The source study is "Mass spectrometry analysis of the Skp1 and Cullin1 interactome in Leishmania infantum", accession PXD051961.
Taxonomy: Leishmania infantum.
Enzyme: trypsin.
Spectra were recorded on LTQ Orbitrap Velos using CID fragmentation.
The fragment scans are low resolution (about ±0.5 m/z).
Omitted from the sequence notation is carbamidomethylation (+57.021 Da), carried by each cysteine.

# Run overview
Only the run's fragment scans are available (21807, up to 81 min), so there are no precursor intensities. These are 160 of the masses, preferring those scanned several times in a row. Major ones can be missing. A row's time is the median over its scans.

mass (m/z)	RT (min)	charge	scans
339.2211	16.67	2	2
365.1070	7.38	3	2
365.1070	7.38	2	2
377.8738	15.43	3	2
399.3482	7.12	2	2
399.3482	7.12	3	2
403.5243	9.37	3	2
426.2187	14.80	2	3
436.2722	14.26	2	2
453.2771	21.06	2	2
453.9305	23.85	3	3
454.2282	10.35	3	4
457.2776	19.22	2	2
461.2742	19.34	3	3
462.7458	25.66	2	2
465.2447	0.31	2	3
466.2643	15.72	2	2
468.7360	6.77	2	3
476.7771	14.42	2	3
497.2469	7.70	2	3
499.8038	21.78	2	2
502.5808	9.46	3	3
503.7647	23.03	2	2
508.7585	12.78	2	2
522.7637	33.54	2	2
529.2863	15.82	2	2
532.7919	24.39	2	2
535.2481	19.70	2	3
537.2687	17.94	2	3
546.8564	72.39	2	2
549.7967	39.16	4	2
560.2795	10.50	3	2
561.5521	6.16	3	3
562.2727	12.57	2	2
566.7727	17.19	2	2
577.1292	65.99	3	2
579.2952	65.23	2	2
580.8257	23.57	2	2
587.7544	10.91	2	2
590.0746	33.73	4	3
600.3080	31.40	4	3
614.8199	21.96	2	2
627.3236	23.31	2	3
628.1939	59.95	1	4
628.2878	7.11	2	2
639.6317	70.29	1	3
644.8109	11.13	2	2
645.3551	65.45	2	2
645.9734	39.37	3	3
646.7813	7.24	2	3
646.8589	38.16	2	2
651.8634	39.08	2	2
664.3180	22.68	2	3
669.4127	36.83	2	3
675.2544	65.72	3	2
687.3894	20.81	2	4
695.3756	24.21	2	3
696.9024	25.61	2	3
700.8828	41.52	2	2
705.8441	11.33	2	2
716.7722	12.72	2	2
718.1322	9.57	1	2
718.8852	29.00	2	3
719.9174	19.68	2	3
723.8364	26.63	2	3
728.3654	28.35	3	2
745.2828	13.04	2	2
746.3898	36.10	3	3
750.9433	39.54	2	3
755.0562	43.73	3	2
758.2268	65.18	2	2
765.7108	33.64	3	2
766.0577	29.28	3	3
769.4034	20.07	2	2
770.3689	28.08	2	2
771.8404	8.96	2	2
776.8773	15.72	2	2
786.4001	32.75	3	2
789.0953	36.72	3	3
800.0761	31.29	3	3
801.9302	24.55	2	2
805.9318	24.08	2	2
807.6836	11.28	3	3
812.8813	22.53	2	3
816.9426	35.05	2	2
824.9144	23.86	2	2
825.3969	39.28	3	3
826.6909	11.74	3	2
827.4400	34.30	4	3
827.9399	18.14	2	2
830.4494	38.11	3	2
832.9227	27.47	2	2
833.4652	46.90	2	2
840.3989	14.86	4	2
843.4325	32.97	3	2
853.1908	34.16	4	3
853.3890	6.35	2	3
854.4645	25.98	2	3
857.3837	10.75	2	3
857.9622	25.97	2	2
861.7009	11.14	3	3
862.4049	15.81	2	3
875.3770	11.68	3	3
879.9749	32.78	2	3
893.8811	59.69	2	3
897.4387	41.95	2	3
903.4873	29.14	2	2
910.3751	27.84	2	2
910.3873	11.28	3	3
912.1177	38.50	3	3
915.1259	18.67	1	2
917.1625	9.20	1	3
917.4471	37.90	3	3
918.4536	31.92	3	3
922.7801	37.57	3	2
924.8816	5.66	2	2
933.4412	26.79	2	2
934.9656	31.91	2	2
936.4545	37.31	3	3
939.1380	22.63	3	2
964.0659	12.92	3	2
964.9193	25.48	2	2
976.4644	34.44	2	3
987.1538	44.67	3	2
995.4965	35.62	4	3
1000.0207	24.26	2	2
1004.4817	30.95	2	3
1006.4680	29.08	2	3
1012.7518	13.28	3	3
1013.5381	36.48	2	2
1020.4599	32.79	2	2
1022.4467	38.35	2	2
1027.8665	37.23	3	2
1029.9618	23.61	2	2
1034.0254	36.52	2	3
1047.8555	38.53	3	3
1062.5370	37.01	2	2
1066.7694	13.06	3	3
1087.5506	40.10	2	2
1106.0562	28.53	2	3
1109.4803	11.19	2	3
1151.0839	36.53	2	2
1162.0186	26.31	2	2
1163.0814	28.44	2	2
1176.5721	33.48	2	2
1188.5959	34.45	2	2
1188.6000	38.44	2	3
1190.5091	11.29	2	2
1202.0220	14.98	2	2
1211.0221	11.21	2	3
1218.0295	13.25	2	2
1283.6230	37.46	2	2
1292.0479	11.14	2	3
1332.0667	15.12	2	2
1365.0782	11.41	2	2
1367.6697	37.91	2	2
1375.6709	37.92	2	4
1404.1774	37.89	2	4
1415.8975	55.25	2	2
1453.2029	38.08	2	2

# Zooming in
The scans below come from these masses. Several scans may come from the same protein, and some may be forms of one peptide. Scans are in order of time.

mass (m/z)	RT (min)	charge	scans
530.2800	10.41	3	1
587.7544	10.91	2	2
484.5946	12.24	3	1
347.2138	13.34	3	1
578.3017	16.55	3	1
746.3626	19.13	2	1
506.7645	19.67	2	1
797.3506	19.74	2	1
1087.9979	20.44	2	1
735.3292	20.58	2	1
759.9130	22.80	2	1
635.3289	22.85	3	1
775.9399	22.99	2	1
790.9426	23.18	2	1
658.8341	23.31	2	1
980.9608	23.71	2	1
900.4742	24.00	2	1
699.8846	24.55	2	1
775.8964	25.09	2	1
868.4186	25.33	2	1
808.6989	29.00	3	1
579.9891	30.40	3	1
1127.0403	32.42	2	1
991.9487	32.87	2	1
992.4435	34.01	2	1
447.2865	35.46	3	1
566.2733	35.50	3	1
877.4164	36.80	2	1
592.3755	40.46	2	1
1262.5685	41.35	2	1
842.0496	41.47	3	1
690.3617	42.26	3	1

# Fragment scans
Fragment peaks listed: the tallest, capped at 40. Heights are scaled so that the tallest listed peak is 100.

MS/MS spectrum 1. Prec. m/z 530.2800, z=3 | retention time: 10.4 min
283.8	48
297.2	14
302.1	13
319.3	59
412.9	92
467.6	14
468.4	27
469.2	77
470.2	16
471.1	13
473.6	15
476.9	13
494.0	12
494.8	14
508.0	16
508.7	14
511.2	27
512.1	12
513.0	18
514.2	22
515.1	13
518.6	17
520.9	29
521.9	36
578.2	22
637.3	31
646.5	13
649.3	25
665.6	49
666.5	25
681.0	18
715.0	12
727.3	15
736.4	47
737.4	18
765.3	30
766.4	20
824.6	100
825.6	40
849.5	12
Peptide: HCGNPAQPIEKPLK
Chance of being right: 99%
Alternative assignments: none close
Source protein: SKP1-like_protein (LINF_110018100, A0A6L0WK79)
Peak assignments: 283.8 b5++; 319.3 b6++; 412.9 y7++; 469.2 b4; 470.2 b4 isotope; 476.9 y8++; 637.3 b6; 646.5 y12++; 665.6 b12++; 765.3 b7; 824.6 y7; 825.6 y7 isotope

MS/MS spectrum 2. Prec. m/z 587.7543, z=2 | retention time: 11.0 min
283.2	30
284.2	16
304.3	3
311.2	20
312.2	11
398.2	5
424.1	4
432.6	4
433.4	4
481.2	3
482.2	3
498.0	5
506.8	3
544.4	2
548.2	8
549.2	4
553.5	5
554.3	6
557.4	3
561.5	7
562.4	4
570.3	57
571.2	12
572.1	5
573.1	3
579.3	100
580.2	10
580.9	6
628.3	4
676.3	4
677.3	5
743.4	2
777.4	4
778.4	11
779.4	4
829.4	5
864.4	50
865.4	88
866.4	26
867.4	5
Peptide: YFSTQDEER
Chance of being right: 99%
Alternative assignments: none close
Source protein: Cullin-like_protein-like_protein (LINF_240029100, A0A6L0XQK8)
Peak assignments: 283.2 a2; 304.3 y2; 311.2 b2; 398.2 b3; 433.4 y3; 481.2 b4-H2O; 676.3 y5; 777.4 y6; 864.4 y7

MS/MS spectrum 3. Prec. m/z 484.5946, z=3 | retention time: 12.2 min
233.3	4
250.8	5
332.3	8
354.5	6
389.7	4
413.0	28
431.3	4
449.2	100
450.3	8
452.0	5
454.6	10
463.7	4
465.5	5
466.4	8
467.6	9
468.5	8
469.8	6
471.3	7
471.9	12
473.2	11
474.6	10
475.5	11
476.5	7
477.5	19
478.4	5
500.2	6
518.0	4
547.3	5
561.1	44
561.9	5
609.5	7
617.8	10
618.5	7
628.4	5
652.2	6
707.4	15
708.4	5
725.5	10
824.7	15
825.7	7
Against scan 1, this peptide measures about 137.06 Da lighter. The peaks in common include scan 1's y7 and y7++. Moved by the same mass: that scan's b4 to 332.3 (b3 here), b7 to 628.4 (b6 here).
Peptide: CGNPAQPIEKPLK
Chance of being right: 65%
Alternative assignments: none close
Source protein: SKP1-like_protein (LINF_110018100, A0A6L0WK79), if the peptide is right
Peak assignments: 332.3 b3; 413.0 y7++; 467.6 y4-H2O; 475.5 b9-H2O++; 561.1 y10++; 617.8 y11++; 628.4 b6; 707.4 b7-H2O; 725.5 b7; 824.7 y7; 825.7 y7 isotope

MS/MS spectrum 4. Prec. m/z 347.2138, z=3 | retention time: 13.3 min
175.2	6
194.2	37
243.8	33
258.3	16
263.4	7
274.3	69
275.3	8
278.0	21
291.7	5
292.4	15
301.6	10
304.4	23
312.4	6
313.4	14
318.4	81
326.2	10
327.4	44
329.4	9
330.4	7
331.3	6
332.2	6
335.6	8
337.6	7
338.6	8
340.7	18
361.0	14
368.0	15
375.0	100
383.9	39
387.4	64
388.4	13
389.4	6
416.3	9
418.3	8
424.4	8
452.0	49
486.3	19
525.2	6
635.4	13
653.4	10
Peptide: KPAIDGALVR
Chance of being right: 90%
Alternative assignments: none close
Source protein: Cullin-like_protein-like_protein (LINF_240029100, A0A6L0XQK8)
Peak assignments: 175.2 y1; 194.2 y3++; 258.3 y5++; 263.4 b5++; 274.3 y2; 291.7 b6++; 318.4 b7-H2O++; 327.4 b7++; 375.0 b8-H2O++; 383.9 b8++; 387.4 y3; 388.4 y3 isotope; 424.4 b9-H2O++; 525.2 b5; 635.4 b7-H2O; 653.4 b7

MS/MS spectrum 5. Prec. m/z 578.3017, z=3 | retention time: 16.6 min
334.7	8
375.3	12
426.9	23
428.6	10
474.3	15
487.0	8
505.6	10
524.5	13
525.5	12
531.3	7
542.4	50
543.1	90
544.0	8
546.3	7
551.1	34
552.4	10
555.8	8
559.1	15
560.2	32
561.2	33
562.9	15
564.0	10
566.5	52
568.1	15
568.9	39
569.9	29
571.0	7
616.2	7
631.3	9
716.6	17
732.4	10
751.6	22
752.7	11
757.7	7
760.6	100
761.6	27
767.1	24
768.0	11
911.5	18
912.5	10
Peptide: no peptide assigned

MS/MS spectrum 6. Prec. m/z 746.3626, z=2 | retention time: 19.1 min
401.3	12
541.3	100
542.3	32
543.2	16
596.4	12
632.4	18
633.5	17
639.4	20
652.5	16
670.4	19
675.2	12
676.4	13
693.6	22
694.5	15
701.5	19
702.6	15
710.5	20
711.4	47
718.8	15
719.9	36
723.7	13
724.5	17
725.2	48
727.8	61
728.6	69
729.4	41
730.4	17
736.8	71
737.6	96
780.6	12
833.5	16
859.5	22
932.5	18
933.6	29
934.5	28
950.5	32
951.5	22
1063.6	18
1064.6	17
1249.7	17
Peptide: VNTLDDYEPPTAR via the M+1 peak
Chance of being right: 99%
Alternative assignments: none close
Source protein: a variant or close relative of adenylate cyclase (RAC-B2, A4HX85)
Peak assignments: 541.3 y5; 542.3 y5 isotope; 639.4 y11++; 652.5 y6-H2O; 670.4 y6; 736.8 p-H2O++; 833.5 y7; 932.5 b8-H2O; 933.6 b8-NH3; 950.5 b8; 951.5 b8 isotope; 1063.6 y9

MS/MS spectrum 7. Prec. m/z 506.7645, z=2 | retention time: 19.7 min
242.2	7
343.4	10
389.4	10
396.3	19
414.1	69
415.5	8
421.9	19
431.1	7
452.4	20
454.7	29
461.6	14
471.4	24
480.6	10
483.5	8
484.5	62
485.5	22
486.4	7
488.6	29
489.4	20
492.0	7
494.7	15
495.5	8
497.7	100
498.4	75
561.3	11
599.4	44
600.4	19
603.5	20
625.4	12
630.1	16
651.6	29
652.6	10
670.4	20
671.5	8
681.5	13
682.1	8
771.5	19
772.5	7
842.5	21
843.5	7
Peptide: GIATAFYNR
Chance of being right: 98%
Alternative assignments: none close
Source protein: Probable eukaryotic initiation factor 4A (LINJ_35_3150, A4IBK1)
Peak assignments: 242.2 b3; 343.4 b4; 396.3 b5-H2O; 421.9 y7++; 452.4 y3; 497.7 p-H2O++; 561.3 b6; 599.4 y4; 600.4 y4 isotope; 670.4 y5; 671.5 y5 isotope; 771.5 y6; 772.5 y6 isotope; 842.5 y7; 843.5 y7 isotope

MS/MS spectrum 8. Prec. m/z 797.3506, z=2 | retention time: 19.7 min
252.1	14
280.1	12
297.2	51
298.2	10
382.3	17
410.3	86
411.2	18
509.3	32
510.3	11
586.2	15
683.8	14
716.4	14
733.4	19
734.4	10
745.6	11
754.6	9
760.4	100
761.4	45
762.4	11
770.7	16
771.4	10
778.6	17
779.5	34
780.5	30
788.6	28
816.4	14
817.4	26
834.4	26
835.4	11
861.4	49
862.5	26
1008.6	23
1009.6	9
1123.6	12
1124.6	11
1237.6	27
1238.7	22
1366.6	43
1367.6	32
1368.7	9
Peptide: NIENDFTPEEEEK
Chance of being right: 99%
Alternative assignments: none close
Source protein: SKP1-like_protein (LINF_110018100, A0A6L0WK79)
Peak assignments: 586.2 b5; 683.8 y11++; 716.4 b6-NH3; 733.4 b6; 734.4 b6 isotope; 760.4 y6; 761.4 y6 isotope; 788.6 p-H2O++; 816.4 b7-H2O; 817.4 b7-NH3; 834.4 b7; 835.4 b7 isotope; 861.4 y7; 862.5 y7 isotope; 1008.6 y8; 1009.6 y8 isotope; 1123.6 y9; 1237.6 y10; 1238.7 y10 isotope; 1366.6 y11; 1367.6 y11 isotope

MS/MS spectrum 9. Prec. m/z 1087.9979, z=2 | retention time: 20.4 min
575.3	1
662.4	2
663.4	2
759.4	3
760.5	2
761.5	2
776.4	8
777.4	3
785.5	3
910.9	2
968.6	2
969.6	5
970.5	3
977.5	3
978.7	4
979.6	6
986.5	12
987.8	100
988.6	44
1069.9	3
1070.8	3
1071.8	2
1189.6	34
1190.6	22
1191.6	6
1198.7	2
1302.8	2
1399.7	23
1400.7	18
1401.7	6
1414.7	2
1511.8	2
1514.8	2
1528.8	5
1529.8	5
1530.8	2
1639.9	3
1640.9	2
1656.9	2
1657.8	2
Peptide: SNPGYQEPIPDSEVTEQER
Chance of being right: 99%
Alternative assignments: none close
Source protein: Alba_-_putative (LINF_340031800, A0A6L0XNY9)
Peak assignments: 662.4 y5; 759.4 b7-NH3; 760.5 b7-NH3 isotope; 761.5 y6; 776.4 b7; 777.4 b7 isotope; 968.6 b9-H2O; 969.6 b9-NH3; 970.5 b9-NH3 isotope; 977.5 y8; 978.7 y17-H2O++; 986.5 b9; 987.8 y17++; 1189.6 y10; 1190.6 y10 isotope; 1198.7 b11; 1399.7 y12; 1400.7 y12 isotope; 1414.7 b13; 1511.8 y13-NH3; 1528.8 y13; 1529.8 y13 isotope; 1639.9 y14-NH3; 1640.9 y14-NH3 isotope; 1656.9 y14; 1657.8 y14 isotope

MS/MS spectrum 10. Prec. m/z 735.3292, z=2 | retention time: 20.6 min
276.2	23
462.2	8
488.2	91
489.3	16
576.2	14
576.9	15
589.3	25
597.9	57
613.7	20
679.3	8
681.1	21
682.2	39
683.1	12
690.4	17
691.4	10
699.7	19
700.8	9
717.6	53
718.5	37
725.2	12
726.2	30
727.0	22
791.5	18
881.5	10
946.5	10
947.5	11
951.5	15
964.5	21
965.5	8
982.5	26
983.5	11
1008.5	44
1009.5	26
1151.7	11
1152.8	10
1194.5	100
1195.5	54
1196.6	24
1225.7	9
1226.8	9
Peptide: FQWGCTTTPTDR
Chance of being right: 99%
Alternative assignments: none close
Source protein: adenylate cyclase (RAC-B2, A4HX85)
Peak assignments: 276.2 b2; 462.2 b3; 488.2 y4; 489.3 y4 isotope; 589.3 y5; 597.9 y10++; 679.3 b5; 690.4 y6; 691.4 y6 isotope; 726.2 p-H2O++; 791.5 y7; 881.5 b7; 951.5 y8; 964.5 b8-H2O; 965.5 b8-H2O isotope; 982.5 b8; 983.5 b8 isotope; 1008.5 y9; 1009.5 y9 isotope; 1194.5 y10; 1195.5 y10 isotope

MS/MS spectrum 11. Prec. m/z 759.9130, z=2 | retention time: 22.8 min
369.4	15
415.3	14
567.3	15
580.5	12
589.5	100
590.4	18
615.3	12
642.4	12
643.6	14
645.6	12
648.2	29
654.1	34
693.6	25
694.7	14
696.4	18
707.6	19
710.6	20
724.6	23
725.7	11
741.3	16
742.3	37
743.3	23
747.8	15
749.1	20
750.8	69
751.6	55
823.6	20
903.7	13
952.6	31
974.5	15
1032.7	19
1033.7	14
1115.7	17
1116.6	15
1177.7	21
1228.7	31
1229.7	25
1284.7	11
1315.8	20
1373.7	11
Peptide: VLEPLRDEYLSGK
Chance of being right: 99%
Alternative assignments: none close
Source protein: Cullin-like_protein-like_protein (LINF_240029100, A0A6L0XQK8)
Peak assignments: 567.3 y5; 580.5 y10-H2O++; 589.5 y10++; 654.1 y11++; 696.4 y6; 710.6 y12++; 750.8 p-H2O++; 823.6 b7; 952.6 b8; 1115.7 b9; 1116.6 b9 isotope; 1177.7 y10; 1228.7 b10; 1229.7 b10 isotope; 1315.8 b11

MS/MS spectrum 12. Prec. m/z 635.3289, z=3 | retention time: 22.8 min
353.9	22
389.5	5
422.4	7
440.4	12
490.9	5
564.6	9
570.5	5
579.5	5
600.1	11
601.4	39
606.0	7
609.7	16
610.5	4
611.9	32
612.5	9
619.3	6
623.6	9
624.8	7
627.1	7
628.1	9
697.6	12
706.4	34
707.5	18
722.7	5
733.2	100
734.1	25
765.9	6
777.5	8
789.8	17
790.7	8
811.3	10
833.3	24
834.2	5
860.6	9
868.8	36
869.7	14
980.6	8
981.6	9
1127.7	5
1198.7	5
Peptide: APASLPVETGGFAPPAHER
Chance of being right: 99%
Alternative assignments: none close
Source protein: Probable eukaryotic initiation factor 4A (LINJ_35_3150, A4IBK1)
Peak assignments: 353.9 y6++; 389.5 y7++; 422.4 b5-H2O; 440.4 b5; 490.9 b11++; 564.6 b12++; 570.5 y11++; 579.5 y17+++; 600.1 b13++; 611.9 y18+++; 706.4 y6; 707.5 y6 isotope; 733.2 y14++; 777.5 y7; 789.8 y15++; 833.3 y16++; 868.8 y17++; 980.6 b11; 981.6 y9; 1127.7 b12; 1198.7 b13

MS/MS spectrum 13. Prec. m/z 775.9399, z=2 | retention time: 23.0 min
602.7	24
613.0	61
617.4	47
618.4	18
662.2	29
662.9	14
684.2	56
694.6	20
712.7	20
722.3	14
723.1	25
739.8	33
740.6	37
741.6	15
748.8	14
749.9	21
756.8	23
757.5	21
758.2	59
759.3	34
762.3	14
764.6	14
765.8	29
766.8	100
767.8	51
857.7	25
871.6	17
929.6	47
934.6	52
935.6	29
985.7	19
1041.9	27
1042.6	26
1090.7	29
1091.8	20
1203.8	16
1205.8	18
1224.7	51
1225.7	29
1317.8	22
Peptide: AIYLRPGVGYGGLSK
Chance of being right: 99%
Alternative assignments: none close
Source protein: Putative 40S ribosomal protein S19 protein (LINJ_34_2620, A4IA55)
Peak assignments: 602.7 y12++; 617.4 b5; 618.4 b5 isotope; 684.2 y13++; 740.6 y14++; 766.8 p-H2O++; 934.6 y10; 935.6 y10 isotope; 1090.7 y11 or b10; 1203.8 y12; 1317.8 b13

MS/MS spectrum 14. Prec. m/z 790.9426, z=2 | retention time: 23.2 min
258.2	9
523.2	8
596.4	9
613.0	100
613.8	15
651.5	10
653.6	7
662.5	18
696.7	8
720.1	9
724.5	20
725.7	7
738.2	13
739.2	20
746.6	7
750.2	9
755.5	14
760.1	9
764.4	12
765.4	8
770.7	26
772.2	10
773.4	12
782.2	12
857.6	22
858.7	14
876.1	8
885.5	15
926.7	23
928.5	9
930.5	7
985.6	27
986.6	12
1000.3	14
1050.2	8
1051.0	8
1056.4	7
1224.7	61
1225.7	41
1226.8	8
Peptide: SAVVPAAGAPLQISGSR
Chance of being right: 90%
Alternative assignments: none close
Source protein: Hypothetical_protein_-_conserved (LINF_200008500, A0A6L0XCM5)
Peak assignments: 258.2 b3; 596.4 b7; 613.0 y13++; 662.5 y14++; 724.5 b9; 725.7 b9 isotope; 782.2 p-H2O++; 857.6 y8; 858.7 y8 isotope; 928.5 y9; 985.6 y10; 986.6 y10 isotope; 1056.4 y11; 1224.7 y13; 1225.7 y13 isotope

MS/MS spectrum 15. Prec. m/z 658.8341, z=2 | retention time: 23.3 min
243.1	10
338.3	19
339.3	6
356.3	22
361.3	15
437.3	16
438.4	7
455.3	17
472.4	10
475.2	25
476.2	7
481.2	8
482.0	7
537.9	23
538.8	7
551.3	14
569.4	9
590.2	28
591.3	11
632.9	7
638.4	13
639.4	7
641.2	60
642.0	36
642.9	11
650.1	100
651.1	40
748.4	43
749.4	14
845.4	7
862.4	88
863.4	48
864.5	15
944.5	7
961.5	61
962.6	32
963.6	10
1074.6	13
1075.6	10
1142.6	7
Peptide: ELIVNSADNWR
Chance of being right: 99%
Alternative assignments: none close
Source protein: 1-phosphatidylinositol 4-kinase (LINJ_34_3370, A4IAC5)
Peak assignments: 243.1 b2; 338.3 b3-H2O; 356.3 b3; 361.3 y2; 437.3 b4-H2O; 455.3 b4; 472.4 y8-H2O++; 475.2 y3; 476.2 y3 isotope; 481.2 y8++; 537.9 y9++; 551.3 b5-H2O; 569.4 b5; 590.2 y4; 591.3 y4 isotope; 638.4 b6-H2O; 650.1 p-H2O++; 748.4 y6; 749.4 y6 isotope; 845.4 y7-NH3; 862.4 y7; 863.4 y7 isotope; 944.5 y8-NH3; 961.5 y8; 962.6 y8 isotope; 1074.6 y9; 1075.6 y9 isotope; 1142.6 b10

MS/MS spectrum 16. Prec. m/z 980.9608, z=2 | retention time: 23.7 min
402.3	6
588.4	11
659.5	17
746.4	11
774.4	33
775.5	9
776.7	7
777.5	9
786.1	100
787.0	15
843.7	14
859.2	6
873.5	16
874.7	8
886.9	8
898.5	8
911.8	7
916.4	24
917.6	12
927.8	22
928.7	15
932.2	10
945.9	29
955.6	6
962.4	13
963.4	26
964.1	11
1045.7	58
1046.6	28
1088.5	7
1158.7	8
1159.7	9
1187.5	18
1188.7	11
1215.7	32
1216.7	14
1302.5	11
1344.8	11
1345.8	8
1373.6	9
Peptide: TSSDPEEGLGDVDASVVQR
Chance of being right: 99%
Alternative assignments: none close
Source protein: 1-phosphatidylinositol 4-kinase (LINJ_34_3370, A4IAC5)
Peak assignments: 402.3 y3; 588.4 y5; 659.5 y6; 746.4 b7; 774.4 y7; 775.5 y7 isotope; 786.1 y15++; 843.7 y16++; 873.5 y8; 874.7 y8 isotope; 886.9 y17++; 898.5 b9-H2O; 916.4 b9; 917.6 b9 isotope; 955.6 b10-H2O; 1045.7 y10; 1046.6 y10 isotope; 1088.5 b11; 1158.7 y11; 1187.5 b12; 1188.7 b12 isotope; 1215.7 y12; 1216.7 y12 isotope; 1302.5 b13; 1344.8 y13; 1345.8 y13 isotope; 1373.6 b14

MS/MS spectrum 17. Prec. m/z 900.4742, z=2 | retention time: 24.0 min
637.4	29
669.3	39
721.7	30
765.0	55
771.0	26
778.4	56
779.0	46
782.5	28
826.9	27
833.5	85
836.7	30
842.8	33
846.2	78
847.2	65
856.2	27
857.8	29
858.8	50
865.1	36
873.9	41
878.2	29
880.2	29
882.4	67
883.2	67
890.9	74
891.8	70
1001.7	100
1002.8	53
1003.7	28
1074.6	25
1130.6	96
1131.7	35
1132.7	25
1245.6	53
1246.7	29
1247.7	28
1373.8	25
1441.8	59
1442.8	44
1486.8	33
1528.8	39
Peptide: QLALQDEPAPVYNVNK via the M+1 peak
Chance of being right: 99%
Alternative assignments: none close
Source protein: Hypothetical_protein (LINF_330005100, A0A6L0XNU8)
Peak assignments: 637.4 y5; 669.3 b6; 833.5 y7; 890.9 p-H2O++; 1001.7 y9; 1002.8 y9 isotope; 1130.6 y10; 1131.7 y10 isotope; 1245.6 y11; 1246.7 y11 isotope; 1373.8 y12; 1486.8 y13

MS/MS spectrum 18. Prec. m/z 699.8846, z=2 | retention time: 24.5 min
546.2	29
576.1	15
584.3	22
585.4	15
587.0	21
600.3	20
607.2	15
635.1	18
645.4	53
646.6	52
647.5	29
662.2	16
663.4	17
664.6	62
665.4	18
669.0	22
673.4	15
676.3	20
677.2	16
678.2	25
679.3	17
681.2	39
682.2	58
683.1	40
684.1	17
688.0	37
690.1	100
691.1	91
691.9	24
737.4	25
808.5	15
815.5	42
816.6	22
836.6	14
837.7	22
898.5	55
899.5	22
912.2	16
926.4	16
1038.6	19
Peptide: LLNNEGIVEIER
Chance of being right: 90%
Alternative assignments: none close
Source protein: Domain_of_uncharacterized_function_(DUF4139)_-_pu tative (LINF_290028700, A0A6L0XIZ9)
Peak assignments: 546.2 y4; 584.3 b5; 587.0 y10++; 645.4 y5; 737.4 b7-NH3; 815.5 y7; 816.6 y7 isotope

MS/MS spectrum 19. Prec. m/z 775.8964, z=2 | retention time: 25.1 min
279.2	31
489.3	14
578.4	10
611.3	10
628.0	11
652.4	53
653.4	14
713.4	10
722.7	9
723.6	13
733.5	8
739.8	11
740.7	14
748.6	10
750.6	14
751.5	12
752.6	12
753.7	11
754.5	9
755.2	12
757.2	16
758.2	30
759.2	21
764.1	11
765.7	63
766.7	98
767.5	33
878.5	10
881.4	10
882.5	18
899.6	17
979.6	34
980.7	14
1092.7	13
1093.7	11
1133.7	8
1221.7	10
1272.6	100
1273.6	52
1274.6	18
Peptide: NNTEITLIYANER
Chance of being right: 99%
Alternative assignments: none close
Source protein: NADH-cytochrome b5 reductase (LINJ_22_0600, A4HZV4)
Peak assignments: 489.3 y4; 652.4 y5; 653.4 y5 isotope; 765.7 y6; 766.7 p-H2O++; 878.5 y7; 882.5 b8-NH3; 899.6 b8; 979.6 y8; 980.7 y8 isotope; 1092.7 y9; 1093.7 y9 isotope; 1133.7 b10; 1221.7 y10

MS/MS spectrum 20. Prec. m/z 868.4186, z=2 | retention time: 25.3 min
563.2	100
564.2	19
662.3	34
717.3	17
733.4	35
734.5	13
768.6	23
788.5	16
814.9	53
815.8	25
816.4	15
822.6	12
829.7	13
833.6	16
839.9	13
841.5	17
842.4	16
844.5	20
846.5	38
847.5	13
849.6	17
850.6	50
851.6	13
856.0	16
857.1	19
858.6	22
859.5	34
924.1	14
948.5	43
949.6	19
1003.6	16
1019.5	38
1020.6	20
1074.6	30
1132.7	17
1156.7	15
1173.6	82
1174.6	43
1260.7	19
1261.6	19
Peptide: AQFEQLASQAVSADDR
Chance of being right: 99%
Alternative assignments: none close
Source protein: Hypothetical_protein_-_conserved (LINF_310040100, A0A6L0XLC9)
Peak assignments: 563.2 y5; 564.2 y5 isotope; 662.3 y6; 717.3 b6; 733.4 y7; 734.5 y7 isotope; 788.5 b7; 859.5 p-H2O++; 948.5 y9; 949.6 y9 isotope; 1003.6 b9; 1019.5 y10; 1020.6 y10 isotope; 1074.6 b10; 1132.7 y11; 1156.7 b11-NH3; 1173.6 b11; 1174.6 b11 isotope; 1260.7 y12 or b12

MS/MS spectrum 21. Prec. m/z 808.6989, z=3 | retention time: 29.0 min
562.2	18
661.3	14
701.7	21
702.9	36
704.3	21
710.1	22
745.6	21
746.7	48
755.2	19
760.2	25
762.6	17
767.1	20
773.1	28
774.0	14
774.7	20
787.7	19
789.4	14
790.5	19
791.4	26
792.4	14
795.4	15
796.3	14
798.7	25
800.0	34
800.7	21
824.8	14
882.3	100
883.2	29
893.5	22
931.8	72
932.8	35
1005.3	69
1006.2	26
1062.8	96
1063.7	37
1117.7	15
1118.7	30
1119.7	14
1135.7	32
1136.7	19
Peptide: DALDFVDENPNADREEFEAAR via the M+1 peak
Chance of being right: 60%
Alternative assignments: DALDFVDEN(+0.98)PNADREEFEAAR (confidence 25%); DALDFVDENPN(+0.98)ADREEFEAAR (confidence 5%)
The 1 Da shift has two readings: isotope or deamidation.
Source protein: Heat_shock_70-related_protein_1_-_mitochondrial_precursor_-_putative (LINF_280017800, A0A6L0XHS9)
Peak assignments (best match): 562.2 b5; 661.3 b6; 702.9 y12++; 704.3 y6-H2O; 746.7 y19+++; 760.2 y13++; 824.8 y14++; 882.3 y15++; 931.8 y16++; 1005.3 y17++; 1062.8 y18++; 1118.7 y19++

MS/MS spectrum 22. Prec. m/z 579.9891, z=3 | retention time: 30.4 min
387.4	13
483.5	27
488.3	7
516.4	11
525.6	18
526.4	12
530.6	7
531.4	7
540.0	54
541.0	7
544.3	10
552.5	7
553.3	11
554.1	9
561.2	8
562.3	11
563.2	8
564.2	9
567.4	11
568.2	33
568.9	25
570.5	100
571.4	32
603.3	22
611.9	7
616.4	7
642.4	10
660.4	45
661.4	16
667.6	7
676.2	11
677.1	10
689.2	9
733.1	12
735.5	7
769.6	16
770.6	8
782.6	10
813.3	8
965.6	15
Peptide: ISGLHQVTELGSELVR
Chance of being right: 99%
Alternative assignments: none close
Source protein: Alba_-_putative (LINF_340031800, A0A6L0XNY9)
Peak assignments: 387.4 y3; 483.5 b9++; 516.4 y4; 540.0 b10++; 568.2 b11++; 611.9 b12++; 642.4 y6-H2O; 660.4 y6; 661.4 y6 isotope; 733.1 b14++; 735.5 b7; 769.6 y14++; 782.6 b15++; 813.3 y15++; 965.6 b9

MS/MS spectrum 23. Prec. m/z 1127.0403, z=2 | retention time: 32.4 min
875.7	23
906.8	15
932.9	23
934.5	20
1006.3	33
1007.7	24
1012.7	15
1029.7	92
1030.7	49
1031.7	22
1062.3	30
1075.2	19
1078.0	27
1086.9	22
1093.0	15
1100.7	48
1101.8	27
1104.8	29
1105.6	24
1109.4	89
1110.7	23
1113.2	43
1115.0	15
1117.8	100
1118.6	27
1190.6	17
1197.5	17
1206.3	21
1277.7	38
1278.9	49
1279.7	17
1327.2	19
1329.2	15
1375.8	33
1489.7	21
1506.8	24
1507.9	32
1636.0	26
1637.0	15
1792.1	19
Peptide: ELFNIENDFTPEEEEKIR via the M+1 peak
Chance of being right: 55%
Alternative assignments: ELFN(+0.98)IENDFTPEEEEKIR (confidence 15%); ELFNIEN(+0.98)DFTPEEEEKIR (confidence 10%)
The 1 Da shift has two readings: isotope or deamidation.
Source protein: SKP1-like_protein (LINF_110018100, A0A6L0WK79)
Peak assignments (best match): 1012.7 y8-NH3; 1029.7 y8; 1030.7 y8 isotope; 1062.3 y17++; 1117.8 p-H2O++; 1277.7 y10; 1375.8 y11-NH3; 1489.7 y12-NH3; 1506.8 y12; 1636.0 y13; 1637.0 y13 isotope

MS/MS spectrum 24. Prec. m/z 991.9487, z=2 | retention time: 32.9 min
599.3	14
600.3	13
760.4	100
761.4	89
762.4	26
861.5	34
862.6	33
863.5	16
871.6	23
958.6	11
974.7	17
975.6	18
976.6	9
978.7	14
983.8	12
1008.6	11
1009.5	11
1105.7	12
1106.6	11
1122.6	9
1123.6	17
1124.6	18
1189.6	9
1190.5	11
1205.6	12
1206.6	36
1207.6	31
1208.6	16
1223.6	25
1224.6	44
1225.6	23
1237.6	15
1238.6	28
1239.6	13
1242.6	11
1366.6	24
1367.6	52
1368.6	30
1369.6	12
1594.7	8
Relative to scan 8, the neutral mass is about 389.20 Da heavier. Shared peaks include that scan's y6, y7, y8, y9, y10 and y11. Moved by the same mass: that scan's b5 to 975.6 (b8 here), b6 to 1122.6 (b9 here), b7 to 1223.6 (b10 here).
Peptide: ELFNIENDFTPEEEEK
Chance of being right: 90%
Alternative assignments: none close
Source protein: SKP1-like_protein (LINF_110018100, A0A6L0WK79)
Peak assignments: 599.3 b5-H2O; 760.4 y6; 861.5 y7; 975.6 b8; 976.6 b8 isotope; 1008.6 y8; 1122.6 b9; 1123.6 y9; 1205.6 b10-H2O; 1206.6 b10-NH3; 1207.6 b10-NH3 isotope; 1223.6 b10; 1237.6 y10; 1366.6 y11

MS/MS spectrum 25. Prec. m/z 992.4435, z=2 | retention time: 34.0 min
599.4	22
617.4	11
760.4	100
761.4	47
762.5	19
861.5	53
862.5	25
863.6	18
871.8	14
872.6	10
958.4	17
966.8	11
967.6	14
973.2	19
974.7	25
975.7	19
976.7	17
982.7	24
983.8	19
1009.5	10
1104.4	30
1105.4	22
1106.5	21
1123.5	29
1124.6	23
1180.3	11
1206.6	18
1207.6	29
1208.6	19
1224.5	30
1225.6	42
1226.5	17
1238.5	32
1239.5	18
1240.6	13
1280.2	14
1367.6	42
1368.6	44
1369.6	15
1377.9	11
Peptide: no confident match

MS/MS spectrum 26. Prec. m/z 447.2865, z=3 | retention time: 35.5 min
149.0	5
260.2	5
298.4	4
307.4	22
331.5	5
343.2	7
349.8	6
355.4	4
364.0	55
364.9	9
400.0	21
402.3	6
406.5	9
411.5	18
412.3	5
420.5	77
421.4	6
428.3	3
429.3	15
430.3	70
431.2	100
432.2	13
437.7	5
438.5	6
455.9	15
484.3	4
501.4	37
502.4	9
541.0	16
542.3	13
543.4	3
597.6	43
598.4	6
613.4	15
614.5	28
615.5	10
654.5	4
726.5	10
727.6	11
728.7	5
Peptide: RQSGIALLAGLIK
Chance of being right: 99%
Alternative assignments: none close
Source protein: Cullin-like_protein-like_protein (LINF_240029100, A0A6L0XQK8)
Peak assignments: 260.2 y2; 307.4 b6++; 364.0 b7++ or y7++; 400.0 y8++; 411.5 b8-H2O++; 420.5 b8++; 429.3 b4; 430.3 y4; 455.9 b9++; 501.4 y5; 502.4 y5 isotope; 541.0 b11++; 542.3 b5; 543.4 b5 isotope; 597.6 b12++; 613.4 b6; 614.5 y6; 615.5 y6 isotope; 726.5 b7; 727.6 y7; 728.7 y7 isotope

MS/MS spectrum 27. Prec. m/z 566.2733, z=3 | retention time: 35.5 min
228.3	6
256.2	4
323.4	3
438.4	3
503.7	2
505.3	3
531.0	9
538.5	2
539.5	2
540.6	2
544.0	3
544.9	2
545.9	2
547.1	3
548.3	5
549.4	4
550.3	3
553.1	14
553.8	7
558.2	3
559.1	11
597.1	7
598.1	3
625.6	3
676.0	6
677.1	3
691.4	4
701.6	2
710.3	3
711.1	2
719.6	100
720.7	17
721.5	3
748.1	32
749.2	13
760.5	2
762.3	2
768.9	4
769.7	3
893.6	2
Peptide: LSEEEYAALWCGLR
Chance of being right: 90%
Alternative assignments: none close
Source protein: adenylate cyclase (RAC-B2, A4HX85)
Peak assignments: 503.7 b9++; 505.3 y4; 691.4 y5; 893.6 b8

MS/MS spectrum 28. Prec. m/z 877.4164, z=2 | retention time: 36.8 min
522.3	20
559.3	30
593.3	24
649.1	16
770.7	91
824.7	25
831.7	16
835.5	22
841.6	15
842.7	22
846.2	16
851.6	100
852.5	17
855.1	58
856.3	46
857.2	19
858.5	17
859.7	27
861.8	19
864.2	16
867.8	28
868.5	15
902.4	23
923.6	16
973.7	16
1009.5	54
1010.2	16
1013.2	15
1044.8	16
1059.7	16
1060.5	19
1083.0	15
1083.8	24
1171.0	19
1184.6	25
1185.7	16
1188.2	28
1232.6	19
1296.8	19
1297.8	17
Peptide: DLLDLTCACVASM(+15.99)IR
Chance of being right: 99%
Alternative assignments: none close
Source protein: SKP1-like_protein (LINF_110018100, A0A6L0WK79)
Peak assignments: 522.3 y4; 593.3 y5; 852.5 y7; 868.5 p-H2O++; 902.4 b8; 923.6 y8; 1184.6 y10; 1185.7 y10 isotope; 1232.6 b11

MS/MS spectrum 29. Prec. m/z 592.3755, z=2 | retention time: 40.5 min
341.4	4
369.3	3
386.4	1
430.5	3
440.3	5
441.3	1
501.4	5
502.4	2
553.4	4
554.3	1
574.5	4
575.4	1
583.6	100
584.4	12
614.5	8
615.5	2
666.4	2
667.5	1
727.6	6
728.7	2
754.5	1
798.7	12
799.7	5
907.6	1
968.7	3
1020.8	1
Compared with scan 26, the neutral mass is about 156.10 Da lighter. Shared peaks include that scan's y4, y5, y6 and y7.
Peptide: QSGIALLAGLIK
Chance of being right: 99%
Alternative assignments: none close
Source protein: Cullin-like_protein-like_protein (LINF_240029100, A0A6L0XQK8)
Peak assignments: 369.3 b4-NH3; 430.5 y4; 440.3 b5-NH3; 441.3 b5-NH3 isotope; 501.4 y5; 502.4 y5 isotope; 553.4 b6-NH3; 554.3 b6-NH3 isotope; 583.6 p-H2O++; 614.5 y6; 615.5 y6 isotope; 666.4 b7-NH3; 667.5 b7-NH3 isotope; 727.6 y7; 728.7 y7 isotope; 754.5 b8; 798.7 y8; 799.7 y8 isotope; 907.6 b10-NH3; 968.7 y10

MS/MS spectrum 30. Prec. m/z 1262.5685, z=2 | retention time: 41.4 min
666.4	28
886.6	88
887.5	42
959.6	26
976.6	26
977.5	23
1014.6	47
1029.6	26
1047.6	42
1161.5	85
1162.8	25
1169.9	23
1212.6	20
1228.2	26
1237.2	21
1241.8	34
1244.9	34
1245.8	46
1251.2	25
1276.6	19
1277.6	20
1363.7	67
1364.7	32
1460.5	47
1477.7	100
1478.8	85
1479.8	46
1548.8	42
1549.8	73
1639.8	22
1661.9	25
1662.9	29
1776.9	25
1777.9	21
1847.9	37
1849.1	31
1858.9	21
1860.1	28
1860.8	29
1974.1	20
Peptide: ADFETLADLANSDFQGYNTFER
Chance of being right: 99%
Alternative assignments: none close
Source protein: Cullin-like_protein-like_protein (LINF_240029100, A0A6L0XQK8)
Peak assignments: 666.4 y5; 886.6 y7; 887.5 y7 isotope; 976.6 b9; 1014.6 y8; 1029.6 b10-H2O; 1047.6 b10; 1161.5 y9 or b11; 1169.9 y20++; 1276.6 y10; 1363.7 y11; 1364.7 y11 isotope; 1477.7 y12; 1478.8 y12 isotope; 1548.8 y13; 1661.9 y14; 1662.9 y14 isotope; 1776.9 y15; 1777.9 y15 isotope; 1847.9 y16; 1858.9 b17; 1860.1 b17 isotope

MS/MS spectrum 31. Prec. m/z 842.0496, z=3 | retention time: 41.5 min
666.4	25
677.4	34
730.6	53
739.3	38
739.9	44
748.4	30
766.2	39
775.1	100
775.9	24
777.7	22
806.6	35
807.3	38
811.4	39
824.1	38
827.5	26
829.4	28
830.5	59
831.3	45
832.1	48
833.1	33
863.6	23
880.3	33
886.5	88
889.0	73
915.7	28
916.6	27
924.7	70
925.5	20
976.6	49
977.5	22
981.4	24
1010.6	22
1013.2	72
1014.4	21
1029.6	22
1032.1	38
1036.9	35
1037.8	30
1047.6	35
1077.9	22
Same neutral mass as scan 30, in a different charge state and at about the same time. The peaks in common include that scan's b9, b10, y5, y7 and y8.
Peptide: ADFETLADLANSDFQGYNTFER
Chance of being right: 90%
Alternative assignments: none close
Source protein: Cullin-like_protein-like_protein (LINF_240029100, A0A6L0XQK8)
Peak assignments: 666.4 y5; 677.4 b6; 739.3 y12++; 748.4 b7; 775.1 y13++; 829.4 y6; 863.6 b8; 886.5 y7; 889.0 y15++; 924.7 y16++; 976.6 b9; 977.5 b9 isotope; 981.4 y17++; 1014.4 y8; 1029.6 b10-H2O; 1047.6 b10

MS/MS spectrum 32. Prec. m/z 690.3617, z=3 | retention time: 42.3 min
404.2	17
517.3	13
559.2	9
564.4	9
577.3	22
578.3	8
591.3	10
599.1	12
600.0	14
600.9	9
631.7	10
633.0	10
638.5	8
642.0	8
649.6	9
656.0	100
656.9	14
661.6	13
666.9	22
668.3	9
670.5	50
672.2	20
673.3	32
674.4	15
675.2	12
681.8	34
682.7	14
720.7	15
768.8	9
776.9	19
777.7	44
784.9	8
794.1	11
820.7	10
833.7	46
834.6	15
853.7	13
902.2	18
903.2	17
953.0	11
Peptide: AGDDLRQEELALQLIHTF
Chance of being right: 99%
Alternative assignments: none close
Source protein: 1-phosphatidylinositol 4-kinase (LINJ_34_3370, A4IAC5)
Peak assignments: 404.2 y3; 517.3 y4; 564.4 b10++; 600.0 b11++; 656.0 b12++; 666.9 y17+++; 720.7 b13++; 776.9 b14++; 833.7 b15++; 902.2 b16++

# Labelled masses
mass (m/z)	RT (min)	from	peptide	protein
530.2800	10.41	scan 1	HCGNPAQPIEKPLK	SKP1-like_protein (A0A6L0WK79)
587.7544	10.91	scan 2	YFSTQDEER	Cullin-like_protein-like_protein (A0A6L0XQK8)
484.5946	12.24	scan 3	CGNPAQPIEKPLK (uncertain)	SKP1-like_protein (A0A6L0WK79), if the peptide is right
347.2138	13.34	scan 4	KPAIDGALVR	Cullin-like_protein-like_protein (A0A6L0XQK8)
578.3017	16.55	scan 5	unknown	-
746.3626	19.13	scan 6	VNTLDDYEPPTAR via the M+1 peak	a variant or close relative of RAC-B2
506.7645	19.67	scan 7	GIATAFYNR	Probable eukaryotic initiation factor 4A (A4IBK1)
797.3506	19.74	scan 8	NIENDFTPEEEEK	SKP1-like_protein (A0A6L0WK79)
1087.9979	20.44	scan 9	SNPGYQEPIPDSEVTEQER	Alba_-_putative (A0A6L0XNY9)
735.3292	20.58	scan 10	FQWGCTTTPTDR	RAC-B2
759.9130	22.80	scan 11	VLEPLRDEYLSGK	Cullin-like_protein-like_protein (A0A6L0XQK8)
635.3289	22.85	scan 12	APASLPVETGGFAPPAHER	Probable eukaryotic initiation factor 4A (A4IBK1)
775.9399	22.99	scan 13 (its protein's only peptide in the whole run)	AIYLRPGVGYGGLSK	Putative 40S ribosomal protein S19 protein (A4IA55) (rests on one peptide)
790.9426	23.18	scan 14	SAVVPAAGAPLQISGSR	Hypothetical_protein_-_conserved (A0A6L0XCM5)
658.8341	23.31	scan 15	ELIVNSADNWR	1-phosphatidylinositol 4-kinase (A4IAC5)
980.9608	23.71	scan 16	TSSDPEEGLGDVDASVVQR	1-phosphatidylinositol 4-kinase (A4IAC5)
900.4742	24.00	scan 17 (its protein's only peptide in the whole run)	QLALQDEPAPVYNVNK via the M+1 peak	Hypothetical_protein (A0A6L0XNU8) (rests on one peptide)
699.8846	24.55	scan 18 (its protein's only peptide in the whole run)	LLNNEGIVEIER	Domain_of_uncharacterized_function_(DUF4139)_-_pu tative (A0A6L0XIZ9) (rests on one peptide)
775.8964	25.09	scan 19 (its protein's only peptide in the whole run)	NNTEITLIYANER	NADH-cytochrome b5 reductase (A4HZV4) (rests on one peptide)
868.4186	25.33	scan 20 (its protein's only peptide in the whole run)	AQFEQLASQAVSADDR	Hypothetical_protein_-_conserved (A0A6L0XLC9) (rests on one peptide)
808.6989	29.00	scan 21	DALDFVDENPNADREEFEAAR via the M+1 peak (uncertain)	Heat_shock_70-related_protein_1_-_mitochondrial_precursor_-_putative (A0A6L0XHS9)
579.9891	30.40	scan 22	ISGLHQVTELGSELVR	Alba_-_putative (A0A6L0XNY9)
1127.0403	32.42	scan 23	ELFNIENDFTPEEEEKIR via the M+1 peak (uncertain)	SKP1-like_protein (A0A6L0WK79)
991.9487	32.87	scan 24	ELFNIENDFTPEEEEK	SKP1-like_protein (A0A6L0WK79)
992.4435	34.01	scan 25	unknown	-
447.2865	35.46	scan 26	RQSGIALLAGLIK	Cullin-like_protein-like_protein (A0A6L0XQK8)
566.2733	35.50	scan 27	LSEEEYAALWCGLR	RAC-B2
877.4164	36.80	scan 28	DLLDLTCACVASM(+15.99)IR	SKP1-like_protein (A0A6L0WK79)
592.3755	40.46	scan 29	QSGIALLAGLIK	Cullin-like_protein-like_protein (A0A6L0XQK8)
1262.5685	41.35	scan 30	ADFETLADLANSDFQGYNTFER	Cullin-like_protein-like_protein (A0A6L0XQK8)
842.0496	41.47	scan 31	ADFETLADLANSDFQGYNTFER	Cullin-like_protein-like_protein (A0A6L0XQK8)
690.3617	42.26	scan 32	AGDDLRQEELALQLIHTF	1-phosphatidylinositol 4-kinase (A4IAC5)

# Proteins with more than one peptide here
- Scans 1, 8, 23, 24 and 28: 5 peptides of SKP1-like_protein (LINF_110018100, A0A6L0WK79). These scans cover residues 76-89, 134-148 and 157-174 of its 183 residues. Scan 3 may belong here too.
- Scans 2, 4, 11, 26, 29, 30 and 31: 6 peptides of Cullin-like_protein-like_protein (LINF_240029100, A0A6L0XQK8). These scans cover residues 14-35, 243-251, 299-311, 535-547 and 676-685 of its 744 residues.
- Scans 6, 10 and 27: 3 peptides of adenylate cyclase (RAC-B2, A4HX85) or of its close relatives.
- Scans 7 and 12: 2 peptides of Probable eukaryotic initiation factor 4A (LINJ_35_3150, A4IBK1). These scans cover residues 159-177 and 819-827 of its 924 residues.
- Scans 9 and 22: 2 peptides of Alba_-_putative (LINF_340031800, A0A6L0XNY9). These scans cover residues 84-99 and 135-153 of its 198 residues.
- Scans 15, 16 and 32: 3 peptides of 1-phosphatidylinositol 4-kinase (LINJ_34_3370, A4IAC5). These scans cover residues 141-159, 356-373 and 586-596 of its 611 residues.